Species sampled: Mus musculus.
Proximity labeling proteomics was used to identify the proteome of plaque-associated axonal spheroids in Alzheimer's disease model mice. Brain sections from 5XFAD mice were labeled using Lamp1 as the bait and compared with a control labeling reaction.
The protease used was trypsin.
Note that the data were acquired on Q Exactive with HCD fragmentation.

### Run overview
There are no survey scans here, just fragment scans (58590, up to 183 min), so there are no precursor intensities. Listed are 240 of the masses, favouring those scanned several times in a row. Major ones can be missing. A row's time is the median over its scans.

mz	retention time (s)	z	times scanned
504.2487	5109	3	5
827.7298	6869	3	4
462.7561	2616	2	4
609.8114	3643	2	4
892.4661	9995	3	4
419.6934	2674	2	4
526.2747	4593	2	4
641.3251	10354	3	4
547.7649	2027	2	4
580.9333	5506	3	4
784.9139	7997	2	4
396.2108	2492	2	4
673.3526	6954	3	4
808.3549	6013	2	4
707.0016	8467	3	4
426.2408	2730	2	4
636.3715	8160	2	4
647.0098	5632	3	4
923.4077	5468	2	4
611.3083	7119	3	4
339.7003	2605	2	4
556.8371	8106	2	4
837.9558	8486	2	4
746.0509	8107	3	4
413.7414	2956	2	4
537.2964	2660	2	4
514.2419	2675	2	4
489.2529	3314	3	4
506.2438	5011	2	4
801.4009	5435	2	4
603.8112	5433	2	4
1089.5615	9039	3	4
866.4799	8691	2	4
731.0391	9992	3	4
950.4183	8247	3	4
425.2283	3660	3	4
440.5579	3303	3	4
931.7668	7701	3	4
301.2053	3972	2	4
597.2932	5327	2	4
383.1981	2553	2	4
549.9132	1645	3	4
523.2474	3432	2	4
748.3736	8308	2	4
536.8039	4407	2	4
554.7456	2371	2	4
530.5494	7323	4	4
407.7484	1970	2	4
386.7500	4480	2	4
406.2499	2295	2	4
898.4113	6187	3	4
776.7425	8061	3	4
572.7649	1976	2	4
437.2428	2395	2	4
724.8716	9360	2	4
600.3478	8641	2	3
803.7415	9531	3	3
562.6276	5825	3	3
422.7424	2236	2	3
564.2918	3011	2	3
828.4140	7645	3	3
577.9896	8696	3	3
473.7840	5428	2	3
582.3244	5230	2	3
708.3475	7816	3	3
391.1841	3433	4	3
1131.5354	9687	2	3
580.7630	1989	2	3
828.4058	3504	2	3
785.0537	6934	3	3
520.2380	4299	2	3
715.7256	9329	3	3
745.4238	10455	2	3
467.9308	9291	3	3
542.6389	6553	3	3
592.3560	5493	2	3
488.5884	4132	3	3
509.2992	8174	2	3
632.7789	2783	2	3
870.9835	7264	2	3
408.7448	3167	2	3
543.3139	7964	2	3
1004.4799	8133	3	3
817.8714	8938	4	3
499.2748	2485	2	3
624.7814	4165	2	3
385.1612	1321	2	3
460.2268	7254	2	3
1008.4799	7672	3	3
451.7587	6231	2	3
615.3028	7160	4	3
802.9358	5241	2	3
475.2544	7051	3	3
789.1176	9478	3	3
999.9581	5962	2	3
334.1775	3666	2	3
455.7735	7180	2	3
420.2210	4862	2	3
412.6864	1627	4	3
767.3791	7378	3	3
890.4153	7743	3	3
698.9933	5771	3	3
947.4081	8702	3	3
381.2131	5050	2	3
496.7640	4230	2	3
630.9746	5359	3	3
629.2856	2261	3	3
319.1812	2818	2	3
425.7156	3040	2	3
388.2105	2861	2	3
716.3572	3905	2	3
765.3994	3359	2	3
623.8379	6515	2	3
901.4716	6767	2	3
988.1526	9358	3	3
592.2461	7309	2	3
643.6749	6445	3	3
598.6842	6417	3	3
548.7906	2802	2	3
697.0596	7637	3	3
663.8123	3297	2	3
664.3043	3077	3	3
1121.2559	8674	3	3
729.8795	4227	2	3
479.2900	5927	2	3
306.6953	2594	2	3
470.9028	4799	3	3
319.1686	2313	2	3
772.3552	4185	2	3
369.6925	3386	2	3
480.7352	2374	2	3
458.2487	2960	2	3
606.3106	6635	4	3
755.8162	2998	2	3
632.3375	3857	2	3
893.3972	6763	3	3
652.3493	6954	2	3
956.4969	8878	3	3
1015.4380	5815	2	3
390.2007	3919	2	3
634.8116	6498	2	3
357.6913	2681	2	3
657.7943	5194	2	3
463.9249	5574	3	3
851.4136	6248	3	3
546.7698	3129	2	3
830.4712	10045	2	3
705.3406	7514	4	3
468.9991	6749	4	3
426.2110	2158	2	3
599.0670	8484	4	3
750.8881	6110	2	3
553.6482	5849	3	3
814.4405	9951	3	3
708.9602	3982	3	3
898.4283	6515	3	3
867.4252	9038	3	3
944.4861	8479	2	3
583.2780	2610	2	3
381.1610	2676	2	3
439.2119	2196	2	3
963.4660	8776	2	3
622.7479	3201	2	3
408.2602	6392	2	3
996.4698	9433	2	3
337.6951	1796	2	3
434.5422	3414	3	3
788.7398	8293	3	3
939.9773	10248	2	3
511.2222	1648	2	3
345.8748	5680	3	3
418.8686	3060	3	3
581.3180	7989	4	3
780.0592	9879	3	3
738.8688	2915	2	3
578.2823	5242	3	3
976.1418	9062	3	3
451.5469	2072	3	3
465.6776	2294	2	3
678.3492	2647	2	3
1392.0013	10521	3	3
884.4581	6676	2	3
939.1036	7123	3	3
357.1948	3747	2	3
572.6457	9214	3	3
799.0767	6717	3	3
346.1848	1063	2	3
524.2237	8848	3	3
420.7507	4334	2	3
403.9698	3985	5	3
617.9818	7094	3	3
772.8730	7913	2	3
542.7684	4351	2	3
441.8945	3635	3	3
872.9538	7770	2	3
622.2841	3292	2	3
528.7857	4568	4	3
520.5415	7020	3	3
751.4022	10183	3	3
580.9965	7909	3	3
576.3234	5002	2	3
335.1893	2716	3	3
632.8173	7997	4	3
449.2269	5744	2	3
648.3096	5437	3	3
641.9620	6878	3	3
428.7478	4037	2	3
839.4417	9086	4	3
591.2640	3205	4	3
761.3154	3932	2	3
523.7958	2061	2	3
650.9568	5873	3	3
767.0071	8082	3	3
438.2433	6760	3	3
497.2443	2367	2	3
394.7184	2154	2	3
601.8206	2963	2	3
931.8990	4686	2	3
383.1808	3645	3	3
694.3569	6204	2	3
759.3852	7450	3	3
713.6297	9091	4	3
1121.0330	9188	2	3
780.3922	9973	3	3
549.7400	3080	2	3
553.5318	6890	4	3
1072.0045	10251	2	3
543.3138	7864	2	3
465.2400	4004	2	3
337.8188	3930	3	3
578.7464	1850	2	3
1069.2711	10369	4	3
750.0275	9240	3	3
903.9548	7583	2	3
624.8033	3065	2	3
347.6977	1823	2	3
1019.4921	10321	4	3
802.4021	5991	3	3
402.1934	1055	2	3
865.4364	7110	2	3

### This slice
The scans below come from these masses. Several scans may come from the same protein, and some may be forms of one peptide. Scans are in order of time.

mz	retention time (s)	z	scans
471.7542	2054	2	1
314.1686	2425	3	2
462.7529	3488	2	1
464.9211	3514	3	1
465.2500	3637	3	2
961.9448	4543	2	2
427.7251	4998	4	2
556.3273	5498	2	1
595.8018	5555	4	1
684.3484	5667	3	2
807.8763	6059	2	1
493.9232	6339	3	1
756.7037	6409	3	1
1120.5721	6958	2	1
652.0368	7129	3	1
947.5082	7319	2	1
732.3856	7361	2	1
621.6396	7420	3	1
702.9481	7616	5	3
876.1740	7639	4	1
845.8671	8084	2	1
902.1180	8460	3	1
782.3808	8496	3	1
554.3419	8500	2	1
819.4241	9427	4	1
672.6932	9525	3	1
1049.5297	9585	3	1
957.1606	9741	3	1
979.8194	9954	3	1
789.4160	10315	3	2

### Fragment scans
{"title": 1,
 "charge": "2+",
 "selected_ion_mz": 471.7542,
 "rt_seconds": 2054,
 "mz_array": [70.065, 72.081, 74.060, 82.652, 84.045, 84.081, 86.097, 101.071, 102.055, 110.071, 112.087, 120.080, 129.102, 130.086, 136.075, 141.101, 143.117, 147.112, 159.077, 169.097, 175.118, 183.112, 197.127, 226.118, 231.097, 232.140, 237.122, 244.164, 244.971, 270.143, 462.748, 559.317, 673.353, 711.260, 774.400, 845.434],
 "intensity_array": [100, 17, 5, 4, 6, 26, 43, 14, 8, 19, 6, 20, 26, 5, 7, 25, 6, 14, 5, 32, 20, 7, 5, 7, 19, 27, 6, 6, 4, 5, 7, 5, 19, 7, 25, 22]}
Candidate: PATNEVVGR
Chance of being right: 99%
Peaks accounted for:
mz,ion
70.065,imm. P
72.081,imm. V
74.060,imm. T
84.045,imm. E-H2O
102.055,imm. E
112.087,imm. R-NH3
141.101,a2
169.097,b2
175.118,y1
232.140,y2
270.143,b3
462.748,parent-H2O^2
559.317,y5
673.353,y6
774.400,y7
845.434,y8

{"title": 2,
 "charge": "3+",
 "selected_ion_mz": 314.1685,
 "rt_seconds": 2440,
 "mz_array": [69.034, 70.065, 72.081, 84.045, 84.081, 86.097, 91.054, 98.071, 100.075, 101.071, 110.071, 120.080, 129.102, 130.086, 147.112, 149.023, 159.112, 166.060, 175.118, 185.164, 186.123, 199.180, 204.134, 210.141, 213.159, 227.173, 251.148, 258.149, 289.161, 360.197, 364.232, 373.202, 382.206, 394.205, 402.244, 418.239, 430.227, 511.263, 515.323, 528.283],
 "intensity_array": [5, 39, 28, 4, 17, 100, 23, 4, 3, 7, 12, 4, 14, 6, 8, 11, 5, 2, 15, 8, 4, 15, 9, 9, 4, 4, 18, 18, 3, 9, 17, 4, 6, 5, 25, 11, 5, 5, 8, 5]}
Candidate: LHLM[Oxidation]PEGK
Chance of being right: 99%
Peaks accounted for:
mz,ion
70.065,imm. P
84.045,imm. E-H2O
84.081,imm. K-NH3
86.097,imm. L/I
110.071,imm. H
129.102,y1-H2O
130.086,y1-NH3
147.112,y1
186.123,y2-H2O
204.134,y2
251.148,b2
364.232,b3
430.227,y4
511.263,b4

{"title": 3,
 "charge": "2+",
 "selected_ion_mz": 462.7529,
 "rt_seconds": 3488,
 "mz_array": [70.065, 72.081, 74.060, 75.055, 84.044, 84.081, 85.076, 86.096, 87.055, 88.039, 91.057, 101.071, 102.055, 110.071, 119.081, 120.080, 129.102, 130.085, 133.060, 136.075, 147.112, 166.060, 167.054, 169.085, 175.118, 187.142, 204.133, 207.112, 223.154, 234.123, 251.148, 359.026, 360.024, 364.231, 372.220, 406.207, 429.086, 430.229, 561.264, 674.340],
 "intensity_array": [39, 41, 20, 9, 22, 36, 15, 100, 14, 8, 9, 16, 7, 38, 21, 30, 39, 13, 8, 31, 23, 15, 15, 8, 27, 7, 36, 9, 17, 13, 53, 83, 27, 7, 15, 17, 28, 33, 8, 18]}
Compared with scan 2, the neutral mass is about 15.99 Da lighter. Shared peaks include scan 2's b2, b3, y1, y2 and y4.
Candidate: LHLMPEGK
Chance of being right: 99%
Peaks accounted for:
mz,ion
70.065,imm. P
84.044,imm. E-H2O
84.081,imm. K-NH3
86.096,imm. L/I
102.055,imm. E
110.071,imm. H
129.102,y1-H2O
130.085,y1-NH3
147.112,y1
204.133,y2
223.154,a2
251.148,b2
364.231,b3
406.207,y7^2
430.229,y4
561.264,y5

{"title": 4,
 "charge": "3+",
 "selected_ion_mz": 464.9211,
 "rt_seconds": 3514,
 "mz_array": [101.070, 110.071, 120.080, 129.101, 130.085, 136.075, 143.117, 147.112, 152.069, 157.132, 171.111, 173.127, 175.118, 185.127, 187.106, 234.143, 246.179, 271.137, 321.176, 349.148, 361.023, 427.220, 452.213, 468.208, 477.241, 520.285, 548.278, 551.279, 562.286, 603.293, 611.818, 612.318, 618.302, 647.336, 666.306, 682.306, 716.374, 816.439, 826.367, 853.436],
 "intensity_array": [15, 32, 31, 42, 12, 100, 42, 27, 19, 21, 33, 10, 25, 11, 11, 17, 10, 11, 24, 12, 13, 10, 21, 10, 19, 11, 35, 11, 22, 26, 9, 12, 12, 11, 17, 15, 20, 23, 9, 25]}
Candidate: VAVNGVHLHYQR
Chance of being right: 99%
Peaks accounted for:
mz,ion
101.070,imm. Q
110.071,imm. H
136.075,imm. Y
143.117,a2
171.111,b2
175.118,y1
271.137,int(VNG)
427.220,y6^2
562.286,y9^2
603.293,y4
611.818,y10^2
612.318,y10^2+i
647.336,y11^2
716.374,y5
853.436,y6
Apparently also in the isolation window: KAYGGAYDVM[Oxidation]SSK (3+), giving y1 147.112, y2 234.143, y3 321.176, y4 468.208, b5 477.241, b6 548.278, b8 826.367

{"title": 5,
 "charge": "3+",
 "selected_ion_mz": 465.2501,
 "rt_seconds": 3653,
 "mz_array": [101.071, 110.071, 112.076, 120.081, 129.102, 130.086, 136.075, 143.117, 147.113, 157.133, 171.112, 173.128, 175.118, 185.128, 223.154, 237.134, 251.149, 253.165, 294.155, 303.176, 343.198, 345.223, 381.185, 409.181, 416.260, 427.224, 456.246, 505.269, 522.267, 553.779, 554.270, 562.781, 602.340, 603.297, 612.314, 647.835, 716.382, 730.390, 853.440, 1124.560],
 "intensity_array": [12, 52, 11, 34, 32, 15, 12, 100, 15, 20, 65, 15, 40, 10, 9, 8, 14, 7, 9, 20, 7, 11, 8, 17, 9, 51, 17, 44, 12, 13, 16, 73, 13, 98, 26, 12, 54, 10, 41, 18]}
Relative to scan 4, this peptide measures about 0.99 Da heavier. Recurring here: scan 4's b2, y1, y4, y5, y6 and y6^2. Moved by the same mass, divided by the ion's charge: that scan's y9^2 to 562.781, y10^2 to 612.314, y11^2 to 647.835.
Candidate: VAVN[Deamidated]GVHLHYQR
Chance of being right: 99%
Peaks accounted for:
mz,ion
101.071,imm. Q
110.071,imm. H
136.075,imm. Y
143.117,a2
171.112,b2
175.118,y1
223.154,int(HL-CO)
237.134,int(VH)
251.149,int(HL)
294.155,int(GVH)
303.176,y2
409.181,int(N[Deamidated]GVH)
427.224,y6^2
505.269,y8^2
554.270,y9-NH3^2
562.781,y9^2
603.297,y4
612.314,y10^2
647.835,y11^2
716.382,y5
853.440,y6
1124.560,y9

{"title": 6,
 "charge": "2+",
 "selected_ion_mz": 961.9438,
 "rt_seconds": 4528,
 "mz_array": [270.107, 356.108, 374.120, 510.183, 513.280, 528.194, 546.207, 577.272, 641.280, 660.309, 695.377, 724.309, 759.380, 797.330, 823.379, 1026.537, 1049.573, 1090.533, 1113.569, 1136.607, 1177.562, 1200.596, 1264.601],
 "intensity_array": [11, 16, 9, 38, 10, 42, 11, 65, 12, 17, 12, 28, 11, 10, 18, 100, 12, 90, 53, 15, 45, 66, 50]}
Candidate: EEDATLSSPAVVM[Oxidation]PTM[Oxidation]GR
Chance of being right: 90%
Peaks accounted for:
mz,ion
356.108,b3-H2O
374.120,b3
513.280,y5-CH4SO
528.194,b5-H2O
546.207,b5
577.272,y5
641.280,b6-H2O
660.309,y6-CH4SO
724.309,y6
759.380,y7-CH4SO
823.379,y7
1026.537,y10-CH4SO
1090.533,y10
1113.569,y11-CH4SO
1177.562,y11
1200.596,y12-CH4SO
1264.601,y12

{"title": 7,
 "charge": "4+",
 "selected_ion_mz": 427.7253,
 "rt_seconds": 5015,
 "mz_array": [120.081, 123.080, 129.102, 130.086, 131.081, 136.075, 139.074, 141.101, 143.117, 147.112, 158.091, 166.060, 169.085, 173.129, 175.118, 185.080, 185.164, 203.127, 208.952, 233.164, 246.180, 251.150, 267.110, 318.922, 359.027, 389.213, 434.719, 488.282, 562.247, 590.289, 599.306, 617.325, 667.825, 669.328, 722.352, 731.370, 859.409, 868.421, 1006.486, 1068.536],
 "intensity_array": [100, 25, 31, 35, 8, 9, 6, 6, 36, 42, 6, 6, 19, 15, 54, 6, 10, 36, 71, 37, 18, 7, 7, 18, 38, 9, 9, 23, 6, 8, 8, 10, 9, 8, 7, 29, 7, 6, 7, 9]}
Candidate: LFLHESIHNEVVDR
Chance of being right: 99%
Peaks accounted for:
mz,ion
120.081,imm. F
158.091,y1-NH3
175.118,y1
233.164,a2
389.213,y3
434.719,y7^2
488.282,y4
590.289,y10-H2O^2
599.306,y10^2
617.325,y5
667.825,y11^2
731.370,y6
868.421,y7
1068.536,y9

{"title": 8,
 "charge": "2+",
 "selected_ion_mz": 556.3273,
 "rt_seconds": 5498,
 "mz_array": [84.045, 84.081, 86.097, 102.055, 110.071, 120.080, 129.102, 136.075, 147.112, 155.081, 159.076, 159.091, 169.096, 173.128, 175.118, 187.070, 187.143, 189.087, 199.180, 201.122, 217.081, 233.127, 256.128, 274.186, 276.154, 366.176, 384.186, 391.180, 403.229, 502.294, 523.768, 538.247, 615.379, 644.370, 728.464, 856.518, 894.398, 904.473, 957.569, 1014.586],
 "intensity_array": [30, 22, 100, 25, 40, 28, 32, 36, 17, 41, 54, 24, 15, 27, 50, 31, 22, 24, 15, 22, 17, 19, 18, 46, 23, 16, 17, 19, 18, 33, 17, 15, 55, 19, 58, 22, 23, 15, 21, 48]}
Candidate: PGTQLLVEVR
Chance of being right: 99%
Peaks accounted for:
mz,ion
84.045,imm. E-H2O
86.097,imm. L/I
102.055,imm. E
155.081,b2
159.076,int(GT)
175.118,y1
256.128,b3
274.186,y2
366.176,b4-H2O
384.186,b4
403.229,y3
502.294,y4
615.379,y5
728.464,y6
856.518,y7
957.569,y8
1014.586,y9

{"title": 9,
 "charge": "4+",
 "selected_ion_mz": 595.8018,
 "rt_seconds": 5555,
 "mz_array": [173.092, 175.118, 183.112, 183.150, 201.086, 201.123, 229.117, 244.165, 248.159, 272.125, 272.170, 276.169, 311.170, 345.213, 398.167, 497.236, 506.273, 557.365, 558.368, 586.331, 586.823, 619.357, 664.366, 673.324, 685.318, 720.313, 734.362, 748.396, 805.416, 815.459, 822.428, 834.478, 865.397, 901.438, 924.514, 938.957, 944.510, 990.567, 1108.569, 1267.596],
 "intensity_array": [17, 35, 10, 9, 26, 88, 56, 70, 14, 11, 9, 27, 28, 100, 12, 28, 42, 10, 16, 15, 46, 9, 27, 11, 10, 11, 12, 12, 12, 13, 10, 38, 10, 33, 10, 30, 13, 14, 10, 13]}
Candidate: VEFKPGDQVIC[Carbamidomethyl]YEENKVPTK
Chance of being right: 90%
Peaks accounted for:
mz,ion
201.123,a2
229.117,b2
248.159,y2
345.213,y3
398.167,int(PGDQ)
497.236,int(PGDQV)
815.459,y7
901.438,b8
938.957,y16^2
944.510,y8
1267.596,y10

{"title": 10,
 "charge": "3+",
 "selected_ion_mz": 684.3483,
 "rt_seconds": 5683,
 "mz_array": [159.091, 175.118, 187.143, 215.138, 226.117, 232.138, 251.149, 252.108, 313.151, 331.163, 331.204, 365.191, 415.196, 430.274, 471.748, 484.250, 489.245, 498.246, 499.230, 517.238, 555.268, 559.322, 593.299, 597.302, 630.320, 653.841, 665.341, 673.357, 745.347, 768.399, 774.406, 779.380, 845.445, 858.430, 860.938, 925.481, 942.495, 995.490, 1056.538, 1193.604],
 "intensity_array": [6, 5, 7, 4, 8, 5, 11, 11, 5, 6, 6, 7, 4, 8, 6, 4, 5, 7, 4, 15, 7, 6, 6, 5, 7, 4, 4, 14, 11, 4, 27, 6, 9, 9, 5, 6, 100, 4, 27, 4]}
Compared with scan 1, this peptide measures about 1108.53 Da heavier. The peaks in common include that scan's y1, y2, y5, y6, y7 and y8.
Candidate: SDKWIDIHNPATNEVVGR
Chance of being right: 99%
Peaks accounted for:
mz,ion
159.091,imm. W
175.118,y1
232.138,y2
251.149,int(IH)
252.108,int(HN)
313.151,b3-H2O
331.163,b3
331.204,y3
365.191,int(IHN)
415.196,int(WID)
430.274,y4
471.748,y9^2
489.245,b8-H2O^2
498.246,b8^2
499.230,b4-H2O
517.238,b4
555.268,b9^2
559.322,y5
597.302,y11^2
630.320,b5
653.841,y12^2
673.357,y6
745.347,b6
774.406,y7
845.445,y8
858.430,b7
860.938,y15^2
925.481,y9-NH3
942.495,y9
995.490,b8
1056.538,y10
1193.604,y11

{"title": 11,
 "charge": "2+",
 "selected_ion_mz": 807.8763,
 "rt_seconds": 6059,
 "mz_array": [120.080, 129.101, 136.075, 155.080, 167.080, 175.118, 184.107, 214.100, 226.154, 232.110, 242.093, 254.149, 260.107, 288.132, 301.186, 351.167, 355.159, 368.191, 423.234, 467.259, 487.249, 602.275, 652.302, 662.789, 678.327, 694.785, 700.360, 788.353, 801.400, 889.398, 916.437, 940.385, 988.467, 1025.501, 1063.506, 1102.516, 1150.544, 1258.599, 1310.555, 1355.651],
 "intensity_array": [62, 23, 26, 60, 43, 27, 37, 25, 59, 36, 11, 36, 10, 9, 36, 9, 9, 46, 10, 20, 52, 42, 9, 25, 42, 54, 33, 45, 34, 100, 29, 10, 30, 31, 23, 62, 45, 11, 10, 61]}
Candidate: QMPGVNVTWDGEGPK
Chance of being right: 90%
Peaks accounted for:
mz,ion
129.101,y1-H2O
155.080,int(PG)
226.154,y2-H2O
232.110,a2
242.093,b2-H2O
254.149,int(PGV)
260.107,b2
288.132,int(TW)
301.186,y3
368.191,int(PGVN)
467.259,int(PGVNV)
487.249,y5
602.275,y6
678.327,y13^2
788.353,y7
889.398,y8
988.467,y9
1102.516,y10
1258.599,y12
1355.651,y13

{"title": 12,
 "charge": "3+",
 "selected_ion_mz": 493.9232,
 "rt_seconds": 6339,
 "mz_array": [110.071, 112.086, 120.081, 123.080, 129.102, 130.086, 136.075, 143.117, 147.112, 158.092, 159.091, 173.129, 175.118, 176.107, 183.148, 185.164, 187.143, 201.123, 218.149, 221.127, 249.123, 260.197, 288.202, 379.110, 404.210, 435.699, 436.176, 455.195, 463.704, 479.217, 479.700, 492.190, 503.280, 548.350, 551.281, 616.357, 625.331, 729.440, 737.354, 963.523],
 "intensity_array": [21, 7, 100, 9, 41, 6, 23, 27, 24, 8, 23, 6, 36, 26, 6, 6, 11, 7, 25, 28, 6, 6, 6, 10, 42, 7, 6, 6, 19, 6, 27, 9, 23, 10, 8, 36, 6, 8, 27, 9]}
Candidate: C[Carbamidomethyl]M[Oxidation]ALSTAILVGEAK
Chance of being right: 99%
Peaks accounted for:
mz,ion
129.102,y1-H2O
130.086,y1-NH3
147.112,y1
201.123,y2-NH3
218.149,y2
379.110,b3
404.210,y4
492.190,b4
503.280,y5
616.357,y6
729.440,y7

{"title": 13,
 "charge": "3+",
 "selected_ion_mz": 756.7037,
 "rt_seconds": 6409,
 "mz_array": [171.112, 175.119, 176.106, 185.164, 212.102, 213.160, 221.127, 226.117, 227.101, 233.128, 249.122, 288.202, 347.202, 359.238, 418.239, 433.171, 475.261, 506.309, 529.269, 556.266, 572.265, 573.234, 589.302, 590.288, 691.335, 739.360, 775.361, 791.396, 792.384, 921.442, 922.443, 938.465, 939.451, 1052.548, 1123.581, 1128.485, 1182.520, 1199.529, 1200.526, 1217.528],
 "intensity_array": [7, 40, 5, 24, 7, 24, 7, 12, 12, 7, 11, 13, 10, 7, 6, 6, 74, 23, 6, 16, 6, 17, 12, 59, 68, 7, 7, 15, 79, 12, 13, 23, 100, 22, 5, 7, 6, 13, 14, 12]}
Candidate: IVNDNPYGNGTAIFTTN[Deamidated]GATAR
Chance of being right: 98%
Peaks accounted for:
mz,ion
175.119,y1
185.164,a2
212.102,int(NP)
213.160,b2
221.127,int(FT-CO)
249.122,int(FT)
347.202,y3
418.239,y4
475.261,y5
556.266,b5
590.288,y6
691.335,y7
775.361,y8-NH3
792.384,y8
921.442,y9-H2O
922.443,y9-H2O+i
939.451,y9
1123.581,y11
1128.485,b11-NH3
1199.529,b12-NH3
1200.526,b12-NH3+i

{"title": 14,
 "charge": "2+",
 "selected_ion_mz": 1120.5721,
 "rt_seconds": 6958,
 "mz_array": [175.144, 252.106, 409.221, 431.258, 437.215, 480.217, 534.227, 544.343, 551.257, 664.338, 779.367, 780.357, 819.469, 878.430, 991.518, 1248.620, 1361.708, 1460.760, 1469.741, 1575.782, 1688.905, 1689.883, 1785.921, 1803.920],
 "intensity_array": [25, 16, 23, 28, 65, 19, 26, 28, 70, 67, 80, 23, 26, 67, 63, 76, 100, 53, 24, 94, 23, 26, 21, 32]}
Candidate: NKDGHIN[Deamidated]VQELGDVM[Oxidation]KQLGK
Chance of being right: 85%
Peaks accounted for:
mz,ion
534.227,b5-H2O
780.357,b7
819.469,y7
991.518,y9
1361.708,y12
1460.760,y13
1575.782,y14
1688.905,y15

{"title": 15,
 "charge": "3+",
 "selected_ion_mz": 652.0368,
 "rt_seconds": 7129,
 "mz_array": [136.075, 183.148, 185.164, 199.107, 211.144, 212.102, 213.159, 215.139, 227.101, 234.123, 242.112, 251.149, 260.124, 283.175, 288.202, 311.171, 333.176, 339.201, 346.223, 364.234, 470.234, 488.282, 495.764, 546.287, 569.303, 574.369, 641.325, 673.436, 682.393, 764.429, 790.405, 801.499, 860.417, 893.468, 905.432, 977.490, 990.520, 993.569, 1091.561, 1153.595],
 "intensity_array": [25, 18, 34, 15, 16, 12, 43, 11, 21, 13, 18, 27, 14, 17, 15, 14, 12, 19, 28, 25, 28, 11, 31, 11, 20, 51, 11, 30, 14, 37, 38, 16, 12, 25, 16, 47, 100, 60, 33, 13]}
Candidate: HLLPLVQC[Carbamidomethyl]PTLIVHGEK
Chance of being right: 99%
Peaks accounted for:
mz,ion
251.149,b2
333.176,y3
346.223,b3-H2O
364.234,b3
470.234,y4
488.282,y9-H2O^2
569.303,y5
574.369,b5
641.325,y11^2
673.436,b6
682.393,y6
801.499,b7
993.569,y9
1153.595,y10

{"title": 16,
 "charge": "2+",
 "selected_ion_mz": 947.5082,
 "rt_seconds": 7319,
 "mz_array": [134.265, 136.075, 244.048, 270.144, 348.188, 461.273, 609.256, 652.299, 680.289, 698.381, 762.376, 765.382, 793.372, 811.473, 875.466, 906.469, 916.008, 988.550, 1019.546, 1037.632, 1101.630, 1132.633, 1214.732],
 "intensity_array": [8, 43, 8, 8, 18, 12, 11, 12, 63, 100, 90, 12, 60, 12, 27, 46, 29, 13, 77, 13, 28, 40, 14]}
Candidate: VGEGEHAILLLPGM[Oxidation]LGSGK
Chance of being right: 90%
Peaks accounted for:
mz,ion
348.188,y4
461.273,y5
609.256,b6
652.299,a7
680.289,b7
698.381,y8-CH4SO
762.376,y8
765.382,a8
793.372,b8
875.466,y9
906.469,b9
988.550,y10
1019.546,b10
1037.632,y11-CH4SO
1101.630,y11
1132.633,b11
1214.732,y12

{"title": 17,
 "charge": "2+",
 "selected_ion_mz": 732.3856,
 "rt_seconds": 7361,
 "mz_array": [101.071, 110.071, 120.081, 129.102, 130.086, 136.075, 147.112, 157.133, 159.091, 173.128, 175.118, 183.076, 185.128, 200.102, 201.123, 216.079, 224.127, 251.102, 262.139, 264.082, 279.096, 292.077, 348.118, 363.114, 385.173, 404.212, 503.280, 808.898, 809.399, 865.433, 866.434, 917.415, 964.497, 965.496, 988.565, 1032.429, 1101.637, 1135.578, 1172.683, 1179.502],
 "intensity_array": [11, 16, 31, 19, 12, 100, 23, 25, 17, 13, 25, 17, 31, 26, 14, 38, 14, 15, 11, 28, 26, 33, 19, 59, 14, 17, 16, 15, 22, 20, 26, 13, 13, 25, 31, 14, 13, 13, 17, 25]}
Against scan 12, this peptide measures about 15.99 Da lighter. The peaks in common include scan 12's y1, y4 and y5. Moved by the same mass: scan 12's b3 to 363.114.
Candidate: C[Carbamidomethyl]MALSTAILVGEAK
Chance of being right: 90%
Peaks accounted for:
mz,ion
129.102,y1-H2O
130.086,y1-NH3
147.112,y1
201.123,y2-NH3
264.082,a2
292.077,b2
363.114,b3
404.212,y4
503.280,y5
988.565,y10
1101.637,y11
1172.683,y12

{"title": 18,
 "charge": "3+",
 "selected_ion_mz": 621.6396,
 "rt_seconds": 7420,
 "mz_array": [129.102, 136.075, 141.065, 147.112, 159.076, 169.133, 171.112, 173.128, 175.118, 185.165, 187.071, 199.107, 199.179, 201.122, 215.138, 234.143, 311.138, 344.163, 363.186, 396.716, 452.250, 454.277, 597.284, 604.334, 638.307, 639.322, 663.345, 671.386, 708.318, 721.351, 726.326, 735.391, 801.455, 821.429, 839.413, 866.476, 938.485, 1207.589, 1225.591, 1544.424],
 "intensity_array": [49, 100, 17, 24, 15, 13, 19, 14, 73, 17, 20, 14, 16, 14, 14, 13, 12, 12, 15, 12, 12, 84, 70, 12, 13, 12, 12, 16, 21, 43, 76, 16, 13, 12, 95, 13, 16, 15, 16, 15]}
Candidate: ADPTGPVEGTVIESFTDK
Chance of being right: 90%
Peaks accounted for:
mz,ion
129.102,y1-H2O
147.112,y1
159.076,a2
187.071,b2
363.186,y3
452.250,int(PTGPV)
597.284,y5
638.307,b7
708.318,y6-H2O
726.326,y6
839.413,y7
938.485,y8
1207.589,y11-H2O
1225.591,y11

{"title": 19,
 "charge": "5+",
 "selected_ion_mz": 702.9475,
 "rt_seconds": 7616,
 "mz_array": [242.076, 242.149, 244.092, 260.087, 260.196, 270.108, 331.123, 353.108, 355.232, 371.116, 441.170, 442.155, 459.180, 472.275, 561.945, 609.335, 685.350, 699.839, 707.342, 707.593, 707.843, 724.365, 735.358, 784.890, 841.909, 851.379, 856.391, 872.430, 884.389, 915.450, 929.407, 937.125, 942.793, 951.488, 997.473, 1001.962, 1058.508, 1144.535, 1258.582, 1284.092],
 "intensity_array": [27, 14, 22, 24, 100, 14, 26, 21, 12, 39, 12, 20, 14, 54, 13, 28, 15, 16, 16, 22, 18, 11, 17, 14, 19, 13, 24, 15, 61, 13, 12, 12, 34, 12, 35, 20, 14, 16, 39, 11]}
Candidate: LLQDSGAPDGTLNIIHGQHDAVNFIC[Carbamidomethyl]DHPDIK
Chance of being right: 90%
Peaks accounted for:
mz,ion
242.076,int(DSG-H2O)
242.149,int(LQ)
244.092,int(QD)
260.087,int(DSG)
260.196,y2
270.108,int(PDG)
331.123,int(QDS)
355.232,b3
472.275,y4
609.335,y5
685.350,b7
707.342,y6-NH3
724.365,y6
884.389,y7
942.793,y25^3
997.473,y8
1001.962,y17^2
1058.508,y18^2
1144.535,y9
1258.582,y10

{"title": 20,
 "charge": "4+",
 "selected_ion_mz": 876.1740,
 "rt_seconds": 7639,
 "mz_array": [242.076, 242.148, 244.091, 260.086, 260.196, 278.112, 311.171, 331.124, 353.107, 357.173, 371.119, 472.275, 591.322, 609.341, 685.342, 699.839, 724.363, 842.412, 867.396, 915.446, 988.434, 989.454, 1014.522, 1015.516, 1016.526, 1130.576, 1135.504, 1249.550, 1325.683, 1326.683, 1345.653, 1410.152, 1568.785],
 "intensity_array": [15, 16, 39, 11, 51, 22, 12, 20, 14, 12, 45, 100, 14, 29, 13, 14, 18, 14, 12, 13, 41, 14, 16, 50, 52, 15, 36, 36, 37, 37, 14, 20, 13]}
Candidate: LLQDSGAPDGTLNIIHGQHDAVNFIC[Trioxidation]DHPDIK
Chance of being right: 40%
Peaks accounted for:
mz,ion
242.076,int(DSG-H2O)
260.086,int(DSG)
260.196,y2
331.124,int(QDS)
357.173,int(LQD)
472.275,y4
591.322,y5-H2O
609.341,y5
685.342,b7
724.363,y6
988.434,y8
1135.504,y9
1249.550,y10

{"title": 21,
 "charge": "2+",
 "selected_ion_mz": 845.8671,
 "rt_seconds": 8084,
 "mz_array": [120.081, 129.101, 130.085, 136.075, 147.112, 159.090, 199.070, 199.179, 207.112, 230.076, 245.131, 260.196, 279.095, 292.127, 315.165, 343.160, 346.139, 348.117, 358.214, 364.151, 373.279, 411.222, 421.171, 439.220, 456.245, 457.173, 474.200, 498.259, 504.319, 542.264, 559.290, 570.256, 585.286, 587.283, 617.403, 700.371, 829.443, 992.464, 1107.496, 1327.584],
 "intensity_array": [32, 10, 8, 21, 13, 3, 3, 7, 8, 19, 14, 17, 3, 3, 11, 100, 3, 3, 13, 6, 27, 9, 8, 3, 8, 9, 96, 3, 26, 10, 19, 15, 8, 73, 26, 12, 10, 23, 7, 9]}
Candidate: [Acetyl]-SSFGYDPYFSTSYK
Chance of being right: 99%
Peaks accounted for:
mz,ion
120.081,imm. F
129.101,y1-H2O
130.085,y1-NH3
136.075,imm. Y
147.112,y1
199.070,b2-H2O
292.127,int(SFG)
346.139,b3-H2O
364.151,b3
421.171,b4
498.259,y4
585.286,y5
992.464,y8
1107.496,y9
1327.584,y11

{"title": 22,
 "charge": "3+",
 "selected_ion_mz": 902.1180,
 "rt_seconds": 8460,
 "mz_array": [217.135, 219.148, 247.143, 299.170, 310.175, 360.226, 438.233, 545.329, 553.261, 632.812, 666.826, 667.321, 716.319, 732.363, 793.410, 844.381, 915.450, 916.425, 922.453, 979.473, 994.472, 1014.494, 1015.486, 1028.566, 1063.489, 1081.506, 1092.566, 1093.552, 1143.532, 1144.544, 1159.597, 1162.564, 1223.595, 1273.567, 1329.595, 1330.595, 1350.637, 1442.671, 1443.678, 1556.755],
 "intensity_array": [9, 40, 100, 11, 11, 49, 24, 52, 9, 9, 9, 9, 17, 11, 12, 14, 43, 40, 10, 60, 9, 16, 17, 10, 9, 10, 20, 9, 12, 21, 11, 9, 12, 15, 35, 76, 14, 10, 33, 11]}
Candidate: GLQVVEHAC[Carbamidomethyl]SVTSLMLGETM[Oxidation]PSITK
Chance of being right: 90%
Peaks accounted for:
mz,ion
299.170,b3
545.329,y5
732.363,b14-H2O^2
793.410,y7
922.453,y8
979.473,y9
994.472,b9
1028.566,y10-CH4SO
1063.489,b10-H2O
1081.506,b10
1092.566,y10
1159.597,y11-CH4SO
1162.564,b11-H2O
1223.595,y11
1350.637,b13-H2O

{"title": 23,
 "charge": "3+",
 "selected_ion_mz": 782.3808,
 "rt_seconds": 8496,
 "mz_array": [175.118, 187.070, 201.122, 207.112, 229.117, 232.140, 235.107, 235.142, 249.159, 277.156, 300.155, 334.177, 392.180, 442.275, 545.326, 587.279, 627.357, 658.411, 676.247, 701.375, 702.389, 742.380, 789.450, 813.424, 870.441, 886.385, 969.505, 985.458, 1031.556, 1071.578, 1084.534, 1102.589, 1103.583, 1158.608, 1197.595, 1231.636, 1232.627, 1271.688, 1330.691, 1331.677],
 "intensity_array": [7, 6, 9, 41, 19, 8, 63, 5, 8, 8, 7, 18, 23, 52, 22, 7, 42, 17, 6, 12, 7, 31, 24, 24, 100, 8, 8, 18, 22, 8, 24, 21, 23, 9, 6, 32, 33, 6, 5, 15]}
Candidate: GANSSSGN[Deamidated]PLVYLDVGADGQPLGR
Chance of being right: 50%
Other contenders: GAN[Deamidated]SSSGNPLVYLDVGADGQPLGR (45%)
The fragments leave the site open.
Peaks accounted for (best match):
mz,ion
175.118,y1
187.070,int(AD)
201.122,int(LD-CO)
229.117,int(LD)
232.140,y2
277.156,y5-NH3^2
392.180,int(YLD)
442.275,y4
627.357,y6
676.247,b8
742.380,y7
813.424,y8
870.441,y9
886.385,b10
969.505,y10
985.458,b11
1084.534,y11

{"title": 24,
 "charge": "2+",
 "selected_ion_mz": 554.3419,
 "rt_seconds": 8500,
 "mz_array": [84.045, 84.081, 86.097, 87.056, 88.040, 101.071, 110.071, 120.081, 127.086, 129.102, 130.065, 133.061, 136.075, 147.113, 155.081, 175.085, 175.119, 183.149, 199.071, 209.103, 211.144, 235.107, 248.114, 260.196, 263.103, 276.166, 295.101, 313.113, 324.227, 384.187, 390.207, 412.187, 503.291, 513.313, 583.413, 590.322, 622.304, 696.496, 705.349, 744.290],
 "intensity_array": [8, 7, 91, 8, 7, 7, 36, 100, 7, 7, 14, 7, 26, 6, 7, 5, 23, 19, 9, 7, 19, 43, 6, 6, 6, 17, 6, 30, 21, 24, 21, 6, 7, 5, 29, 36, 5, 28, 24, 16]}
Candidate: [Gln->pyro-Glu]-QSNVLPIIIK
Chance of being right: 99%
Peaks accounted for:
mz,ion
84.045,a1
84.081,imm. K-NH3
86.097,imm. L/I
87.056,imm. N
101.071,imm. Q
129.102,y1-H2O
147.113,y1
199.071,b2
260.196,y2
295.101,b3-H2O
313.113,b3
324.227,int(LPI)
384.187,a4
412.187,b4
583.413,y5
696.496,y6

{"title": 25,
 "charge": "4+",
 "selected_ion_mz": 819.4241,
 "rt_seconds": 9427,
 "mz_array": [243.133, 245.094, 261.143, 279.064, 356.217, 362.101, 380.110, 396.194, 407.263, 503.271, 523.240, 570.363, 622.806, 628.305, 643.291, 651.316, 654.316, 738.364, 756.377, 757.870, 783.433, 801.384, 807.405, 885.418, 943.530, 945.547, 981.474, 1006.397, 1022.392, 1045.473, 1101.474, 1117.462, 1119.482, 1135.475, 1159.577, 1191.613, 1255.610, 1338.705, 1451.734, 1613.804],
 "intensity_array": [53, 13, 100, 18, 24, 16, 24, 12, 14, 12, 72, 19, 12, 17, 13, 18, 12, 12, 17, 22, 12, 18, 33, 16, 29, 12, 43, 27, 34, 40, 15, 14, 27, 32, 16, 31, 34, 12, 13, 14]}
Candidate: KYAHM[Oxidation]VDVGQVGVNVPIPVPLPM[Oxidation]FSFTGSR
Chance of being right: 90%
Peaks accounted for:
mz,ion
407.263,int(VPIP)
523.240,y9^2
622.806,b11^2
628.305,y11^2
651.316,b12^2
654.316,y6
757.870,b14^2
801.384,y7
807.405,b15^2
981.474,y9-CH4SO
1045.473,y9
1191.613,y11-CH4SO
1255.610,y11
1451.734,y13
1613.804,b15

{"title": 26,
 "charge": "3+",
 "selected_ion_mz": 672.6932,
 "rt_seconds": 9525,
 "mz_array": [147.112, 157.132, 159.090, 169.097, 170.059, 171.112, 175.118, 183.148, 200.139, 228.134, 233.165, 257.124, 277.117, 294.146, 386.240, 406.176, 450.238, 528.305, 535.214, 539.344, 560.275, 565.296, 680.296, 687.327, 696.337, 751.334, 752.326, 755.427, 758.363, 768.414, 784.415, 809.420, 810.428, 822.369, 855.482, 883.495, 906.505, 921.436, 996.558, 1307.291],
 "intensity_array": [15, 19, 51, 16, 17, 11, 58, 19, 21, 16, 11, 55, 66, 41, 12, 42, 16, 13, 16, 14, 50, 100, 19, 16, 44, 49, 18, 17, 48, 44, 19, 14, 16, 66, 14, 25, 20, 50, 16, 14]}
Candidate: GAQVTDIVVLVVAADDGVM[Oxidation]K
Chance of being right: 99%
Peaks accounted for:
mz,ion
147.112,y1
257.124,b3
277.117,y2-NH3
294.146,y2
386.240,y4-CH4SO
450.238,y4
680.296,y6
687.327,y7-CH4SO
751.334,y7
758.363,y8-CH4SO
784.415,b8
822.369,y8
883.495,b9
921.436,y9
996.558,b10

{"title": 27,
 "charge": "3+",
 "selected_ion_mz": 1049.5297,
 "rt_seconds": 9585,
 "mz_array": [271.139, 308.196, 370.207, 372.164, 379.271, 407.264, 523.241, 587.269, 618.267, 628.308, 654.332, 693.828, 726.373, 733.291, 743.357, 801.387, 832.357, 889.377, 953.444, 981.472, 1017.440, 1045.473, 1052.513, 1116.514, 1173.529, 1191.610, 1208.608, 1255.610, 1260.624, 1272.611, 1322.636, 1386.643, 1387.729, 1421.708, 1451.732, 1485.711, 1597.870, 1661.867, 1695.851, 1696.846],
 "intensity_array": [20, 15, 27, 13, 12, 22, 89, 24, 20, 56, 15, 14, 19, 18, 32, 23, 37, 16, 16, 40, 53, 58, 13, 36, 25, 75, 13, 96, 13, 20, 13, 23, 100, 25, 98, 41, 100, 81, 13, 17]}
Against scan 25, the neutral mass is about 128.10 Da lighter. Shared peaks include scan 25's y7, y9, y9^2, y11, y11^2 and y13. Shifted by that mass, divided by the ion's charge: that scan's b12^2 to 587.269 (b11^2 here), b14^2 to 693.828 (b13^2 here), b15 to 1485.711 (b14 here), b15^2 to 743.357 (b14^2 here).
Candidate: YAHM[Oxidation]VDVGQVGVNVPIPVPLPM[Oxidation]FSFTGSR
Chance of being right: 99%
Peaks accounted for:
mz,ion
271.139,int(GVN)
308.196,int(PIP)
370.207,int(VGVN)
372.164,b3
407.264,int(VPIP)
523.241,y9^2
587.269,b11^2
618.267,b5
628.308,y11^2
693.828,b13^2
726.373,y13^2
733.291,b6
743.357,b14^2
801.387,y7
832.357,b7
889.377,b8
953.444,b9-CH4SO
981.472,y9-CH4SO
1017.440,b9
1045.473,y9
1052.513,b10-CH4SO
1116.514,b10
1173.529,b11
1191.610,y11-CH4SO
1208.608,b12-CH4SO
1255.610,y11
1272.611,b12
1322.636,b13-CH4SO
1386.643,b13
1387.729,y13-CH4SO
1421.708,b14-CH4SO
1451.732,y13
1485.711,b14
1597.870,y15-CH4SO
1661.867,y15
1695.851,b16
1696.846,b16+i

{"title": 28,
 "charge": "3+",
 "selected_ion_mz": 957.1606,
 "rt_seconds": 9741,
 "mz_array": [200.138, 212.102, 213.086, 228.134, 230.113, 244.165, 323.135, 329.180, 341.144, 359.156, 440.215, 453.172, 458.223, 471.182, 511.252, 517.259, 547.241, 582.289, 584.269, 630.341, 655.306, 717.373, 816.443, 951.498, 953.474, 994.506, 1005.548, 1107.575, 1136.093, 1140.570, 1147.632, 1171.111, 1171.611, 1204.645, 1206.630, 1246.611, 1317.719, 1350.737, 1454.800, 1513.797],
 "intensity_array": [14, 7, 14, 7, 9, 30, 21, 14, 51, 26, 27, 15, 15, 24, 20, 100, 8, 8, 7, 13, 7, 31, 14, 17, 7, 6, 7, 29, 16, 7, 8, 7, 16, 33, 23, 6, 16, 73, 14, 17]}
Candidate: ETQVAAMEVGGITQHIGAFLVSLPSGEK
Chance of being right: 90%
Peaks accounted for:
mz,ion
200.138,int(QV-CO)
212.102,int(TQ-H2O)
213.086,b2-H2O
228.134,int(QV)
230.113,int(TQ)
329.180,int(TQV)
341.144,b3-H2O
359.156,b3
440.215,b4-H2O
458.223,b4
511.252,b5-H2O
517.259,y5
582.289,b6-H2O
630.341,y6
717.373,y7
816.443,y8
951.498,parent-NH3^3
1005.548,y20^2
1147.632,y11
1171.111,y23^2
1171.611,y23^2+i
1204.645,y12
1206.630,y24^2
1317.719,y13
1454.800,y14

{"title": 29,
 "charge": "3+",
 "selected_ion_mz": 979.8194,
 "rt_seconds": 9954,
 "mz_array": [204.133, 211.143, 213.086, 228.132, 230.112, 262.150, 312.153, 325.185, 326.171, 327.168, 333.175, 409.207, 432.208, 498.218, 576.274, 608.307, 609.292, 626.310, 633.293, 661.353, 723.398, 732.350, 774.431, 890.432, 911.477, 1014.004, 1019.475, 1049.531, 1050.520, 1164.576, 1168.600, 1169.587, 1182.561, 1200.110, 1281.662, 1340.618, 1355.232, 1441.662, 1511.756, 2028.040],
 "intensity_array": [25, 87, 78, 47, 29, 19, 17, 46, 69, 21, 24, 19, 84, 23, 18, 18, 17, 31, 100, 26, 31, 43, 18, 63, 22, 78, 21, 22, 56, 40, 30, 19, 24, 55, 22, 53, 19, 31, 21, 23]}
Candidate: GDIPDLTQAPSSLMETLEQHLNTLEGK
Chance of being right: 90%
Peaks accounted for:
mz,ion
204.133,y2
326.171,int(DIP)
333.175,y3
498.218,b5
576.274,y10-NH3^2
626.310,int(PDLTQA)
661.353,y6
774.431,y7
911.477,y8
1014.004,y18^2
1049.531,y19^2
1168.600,y10
1182.561,b12
1281.662,y11
1511.756,y13

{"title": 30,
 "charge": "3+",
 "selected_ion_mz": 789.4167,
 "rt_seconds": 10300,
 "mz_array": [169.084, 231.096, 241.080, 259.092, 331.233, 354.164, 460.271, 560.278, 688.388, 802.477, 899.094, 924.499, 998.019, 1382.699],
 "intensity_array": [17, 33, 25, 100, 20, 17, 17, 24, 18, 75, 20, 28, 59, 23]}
Candidate: EEIFGPVLVVLETETLDEAIK + a sodium ion in place of a proton (+21.982 Da) (site open)
Chance of being right: 40%
Peaks accounted for:
mz,ion
231.096,a2
241.080,b2-H2O
259.092,b2
331.233,y3
354.164,b3-H2O
460.271,y4
688.388,y6
924.499,y17^2
1382.699,y12

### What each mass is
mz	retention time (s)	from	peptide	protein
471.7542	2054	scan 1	PATNEVVGR	Aldh6a1
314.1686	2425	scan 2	LHLM[Oxidation]PEGK	Bphl
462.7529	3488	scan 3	LHLMPEGK	Bphl
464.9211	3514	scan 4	VAVNGVHLHYQR	Bphl
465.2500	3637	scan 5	VAVN[Deamidated]GVHLHYQR	Bphl
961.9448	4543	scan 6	EEDATLSSPAVVM[Oxidation]PTM[Oxidation]GR	Aldh6a1
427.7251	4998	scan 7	LFLHESIHNEVVDR	Aldh7a1
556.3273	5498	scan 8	PGTQLLVEVR	Amt
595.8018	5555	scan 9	VEFKPGDQVIC[Carbamidomethyl]YEENKVPTK	Mtif2
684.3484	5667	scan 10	SDKWIDIHNPATNEVVGR	Aldh6a1
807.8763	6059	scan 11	QMPGVNVTWDGEGPK	Pdhx
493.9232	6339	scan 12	C[Carbamidomethyl]M[Oxidation]ALSTAILVGEAK	Aldh6a1
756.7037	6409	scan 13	IVNDNPYGNGTAIFTTN[Deamidated]GATAR	Aldh6a1
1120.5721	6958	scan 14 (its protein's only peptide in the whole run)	NKDGHIN[Deamidated]VQELGDVM[Oxidation]KQLGK	Calm5 (rests on one peptide)
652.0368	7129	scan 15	HLLPLVQC[Carbamidomethyl]PTLIVHGEK	Bphl
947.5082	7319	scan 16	VGEGEHAILLLPGM[Oxidation]LGSGK	Bphl
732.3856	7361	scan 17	C[Carbamidomethyl]MALSTAILVGEAK	Aldh6a1
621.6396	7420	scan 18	ADPTGPVEGTVIESFTDK	Mtif2
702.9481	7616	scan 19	LLQDSGAPDGTLNIIHGQHDAVNFIC[Carbamidomethyl]DHPDIK	Aldh6a1
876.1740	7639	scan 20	LLQDSGAPDGTLNIIHGQHDAVNFIC[Trioxidation]DHPDIK (only a guess)	Aldh6a1, if the peptide is right
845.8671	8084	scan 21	[Acetyl]-SSFGYDPYFSTSYK	Nefl
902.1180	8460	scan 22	GLQVVEHAC[Carbamidomethyl]SVTSLMLGETM[Oxidation]PSITK	Aldh6a1
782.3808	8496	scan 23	GANSSSGN[Deamidated]PLVYLDVGADGQPLGR (site uncertain)	Ppif
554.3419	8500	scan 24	[Gln->pyro-Glu]-QSNVLPIIIK	Mtif2
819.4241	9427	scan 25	KYAHM[Oxidation]VDVGQVGVNVPIPVPLPM[Oxidation]FSFTGSR	Aldh6a1
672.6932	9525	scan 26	GAQVTDIVVLVVAADDGVM[Oxidation]K	Mtif2
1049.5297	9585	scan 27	YAHM[Oxidation]VDVGQVGVNVPIPVPLPM[Oxidation]FSFTGSR	Aldh6a1
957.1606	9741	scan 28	ETQVAAMEVGGITQHIGAFLVSLPSGEK	Mtif2
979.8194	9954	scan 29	GDIPDLTQAPSSLMETLEQHLNTLEGK	Snap91
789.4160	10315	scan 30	EEIFGPVLVVLETETLDEAIK with a sodium ion in place of a proton (+21.982 Da) (unlocalised) (only a guess)	Aldh6a1, if the peptide is right

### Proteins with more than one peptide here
- Scans 1, 6, 10, 12, 13, 17, 19, 22, 25 and 27: 9 peptides of Methylmalonate-semialdehyde/malonate-semialdehyde dehydrogenase [acylating], mitochondrial (Aldh6a1, Q9EQ20). These scans cover residues 53-70, 141-165, 224-255, 317-330, 437-488 and 518-535 of its 535 residues. Scans 20 and 30 may belong here too.
- Scans 2, 3, 4, 5, 15 and 16: 4 peptides of Serine hydrolase BPHL (Bphl, Q8R164). These scans cover residues 44-74, 227-243 and 264-271 of its 291 residues.
- Scans 9, 18, 24, 26 and 28: 5 peptides of Translation initiation factor IF-2, mitochondrial (Mtif2, Q91YJ5). These scans cover residues 202-229, 248-267, 349-366, 512-521 and 701-720 of its 727 residues.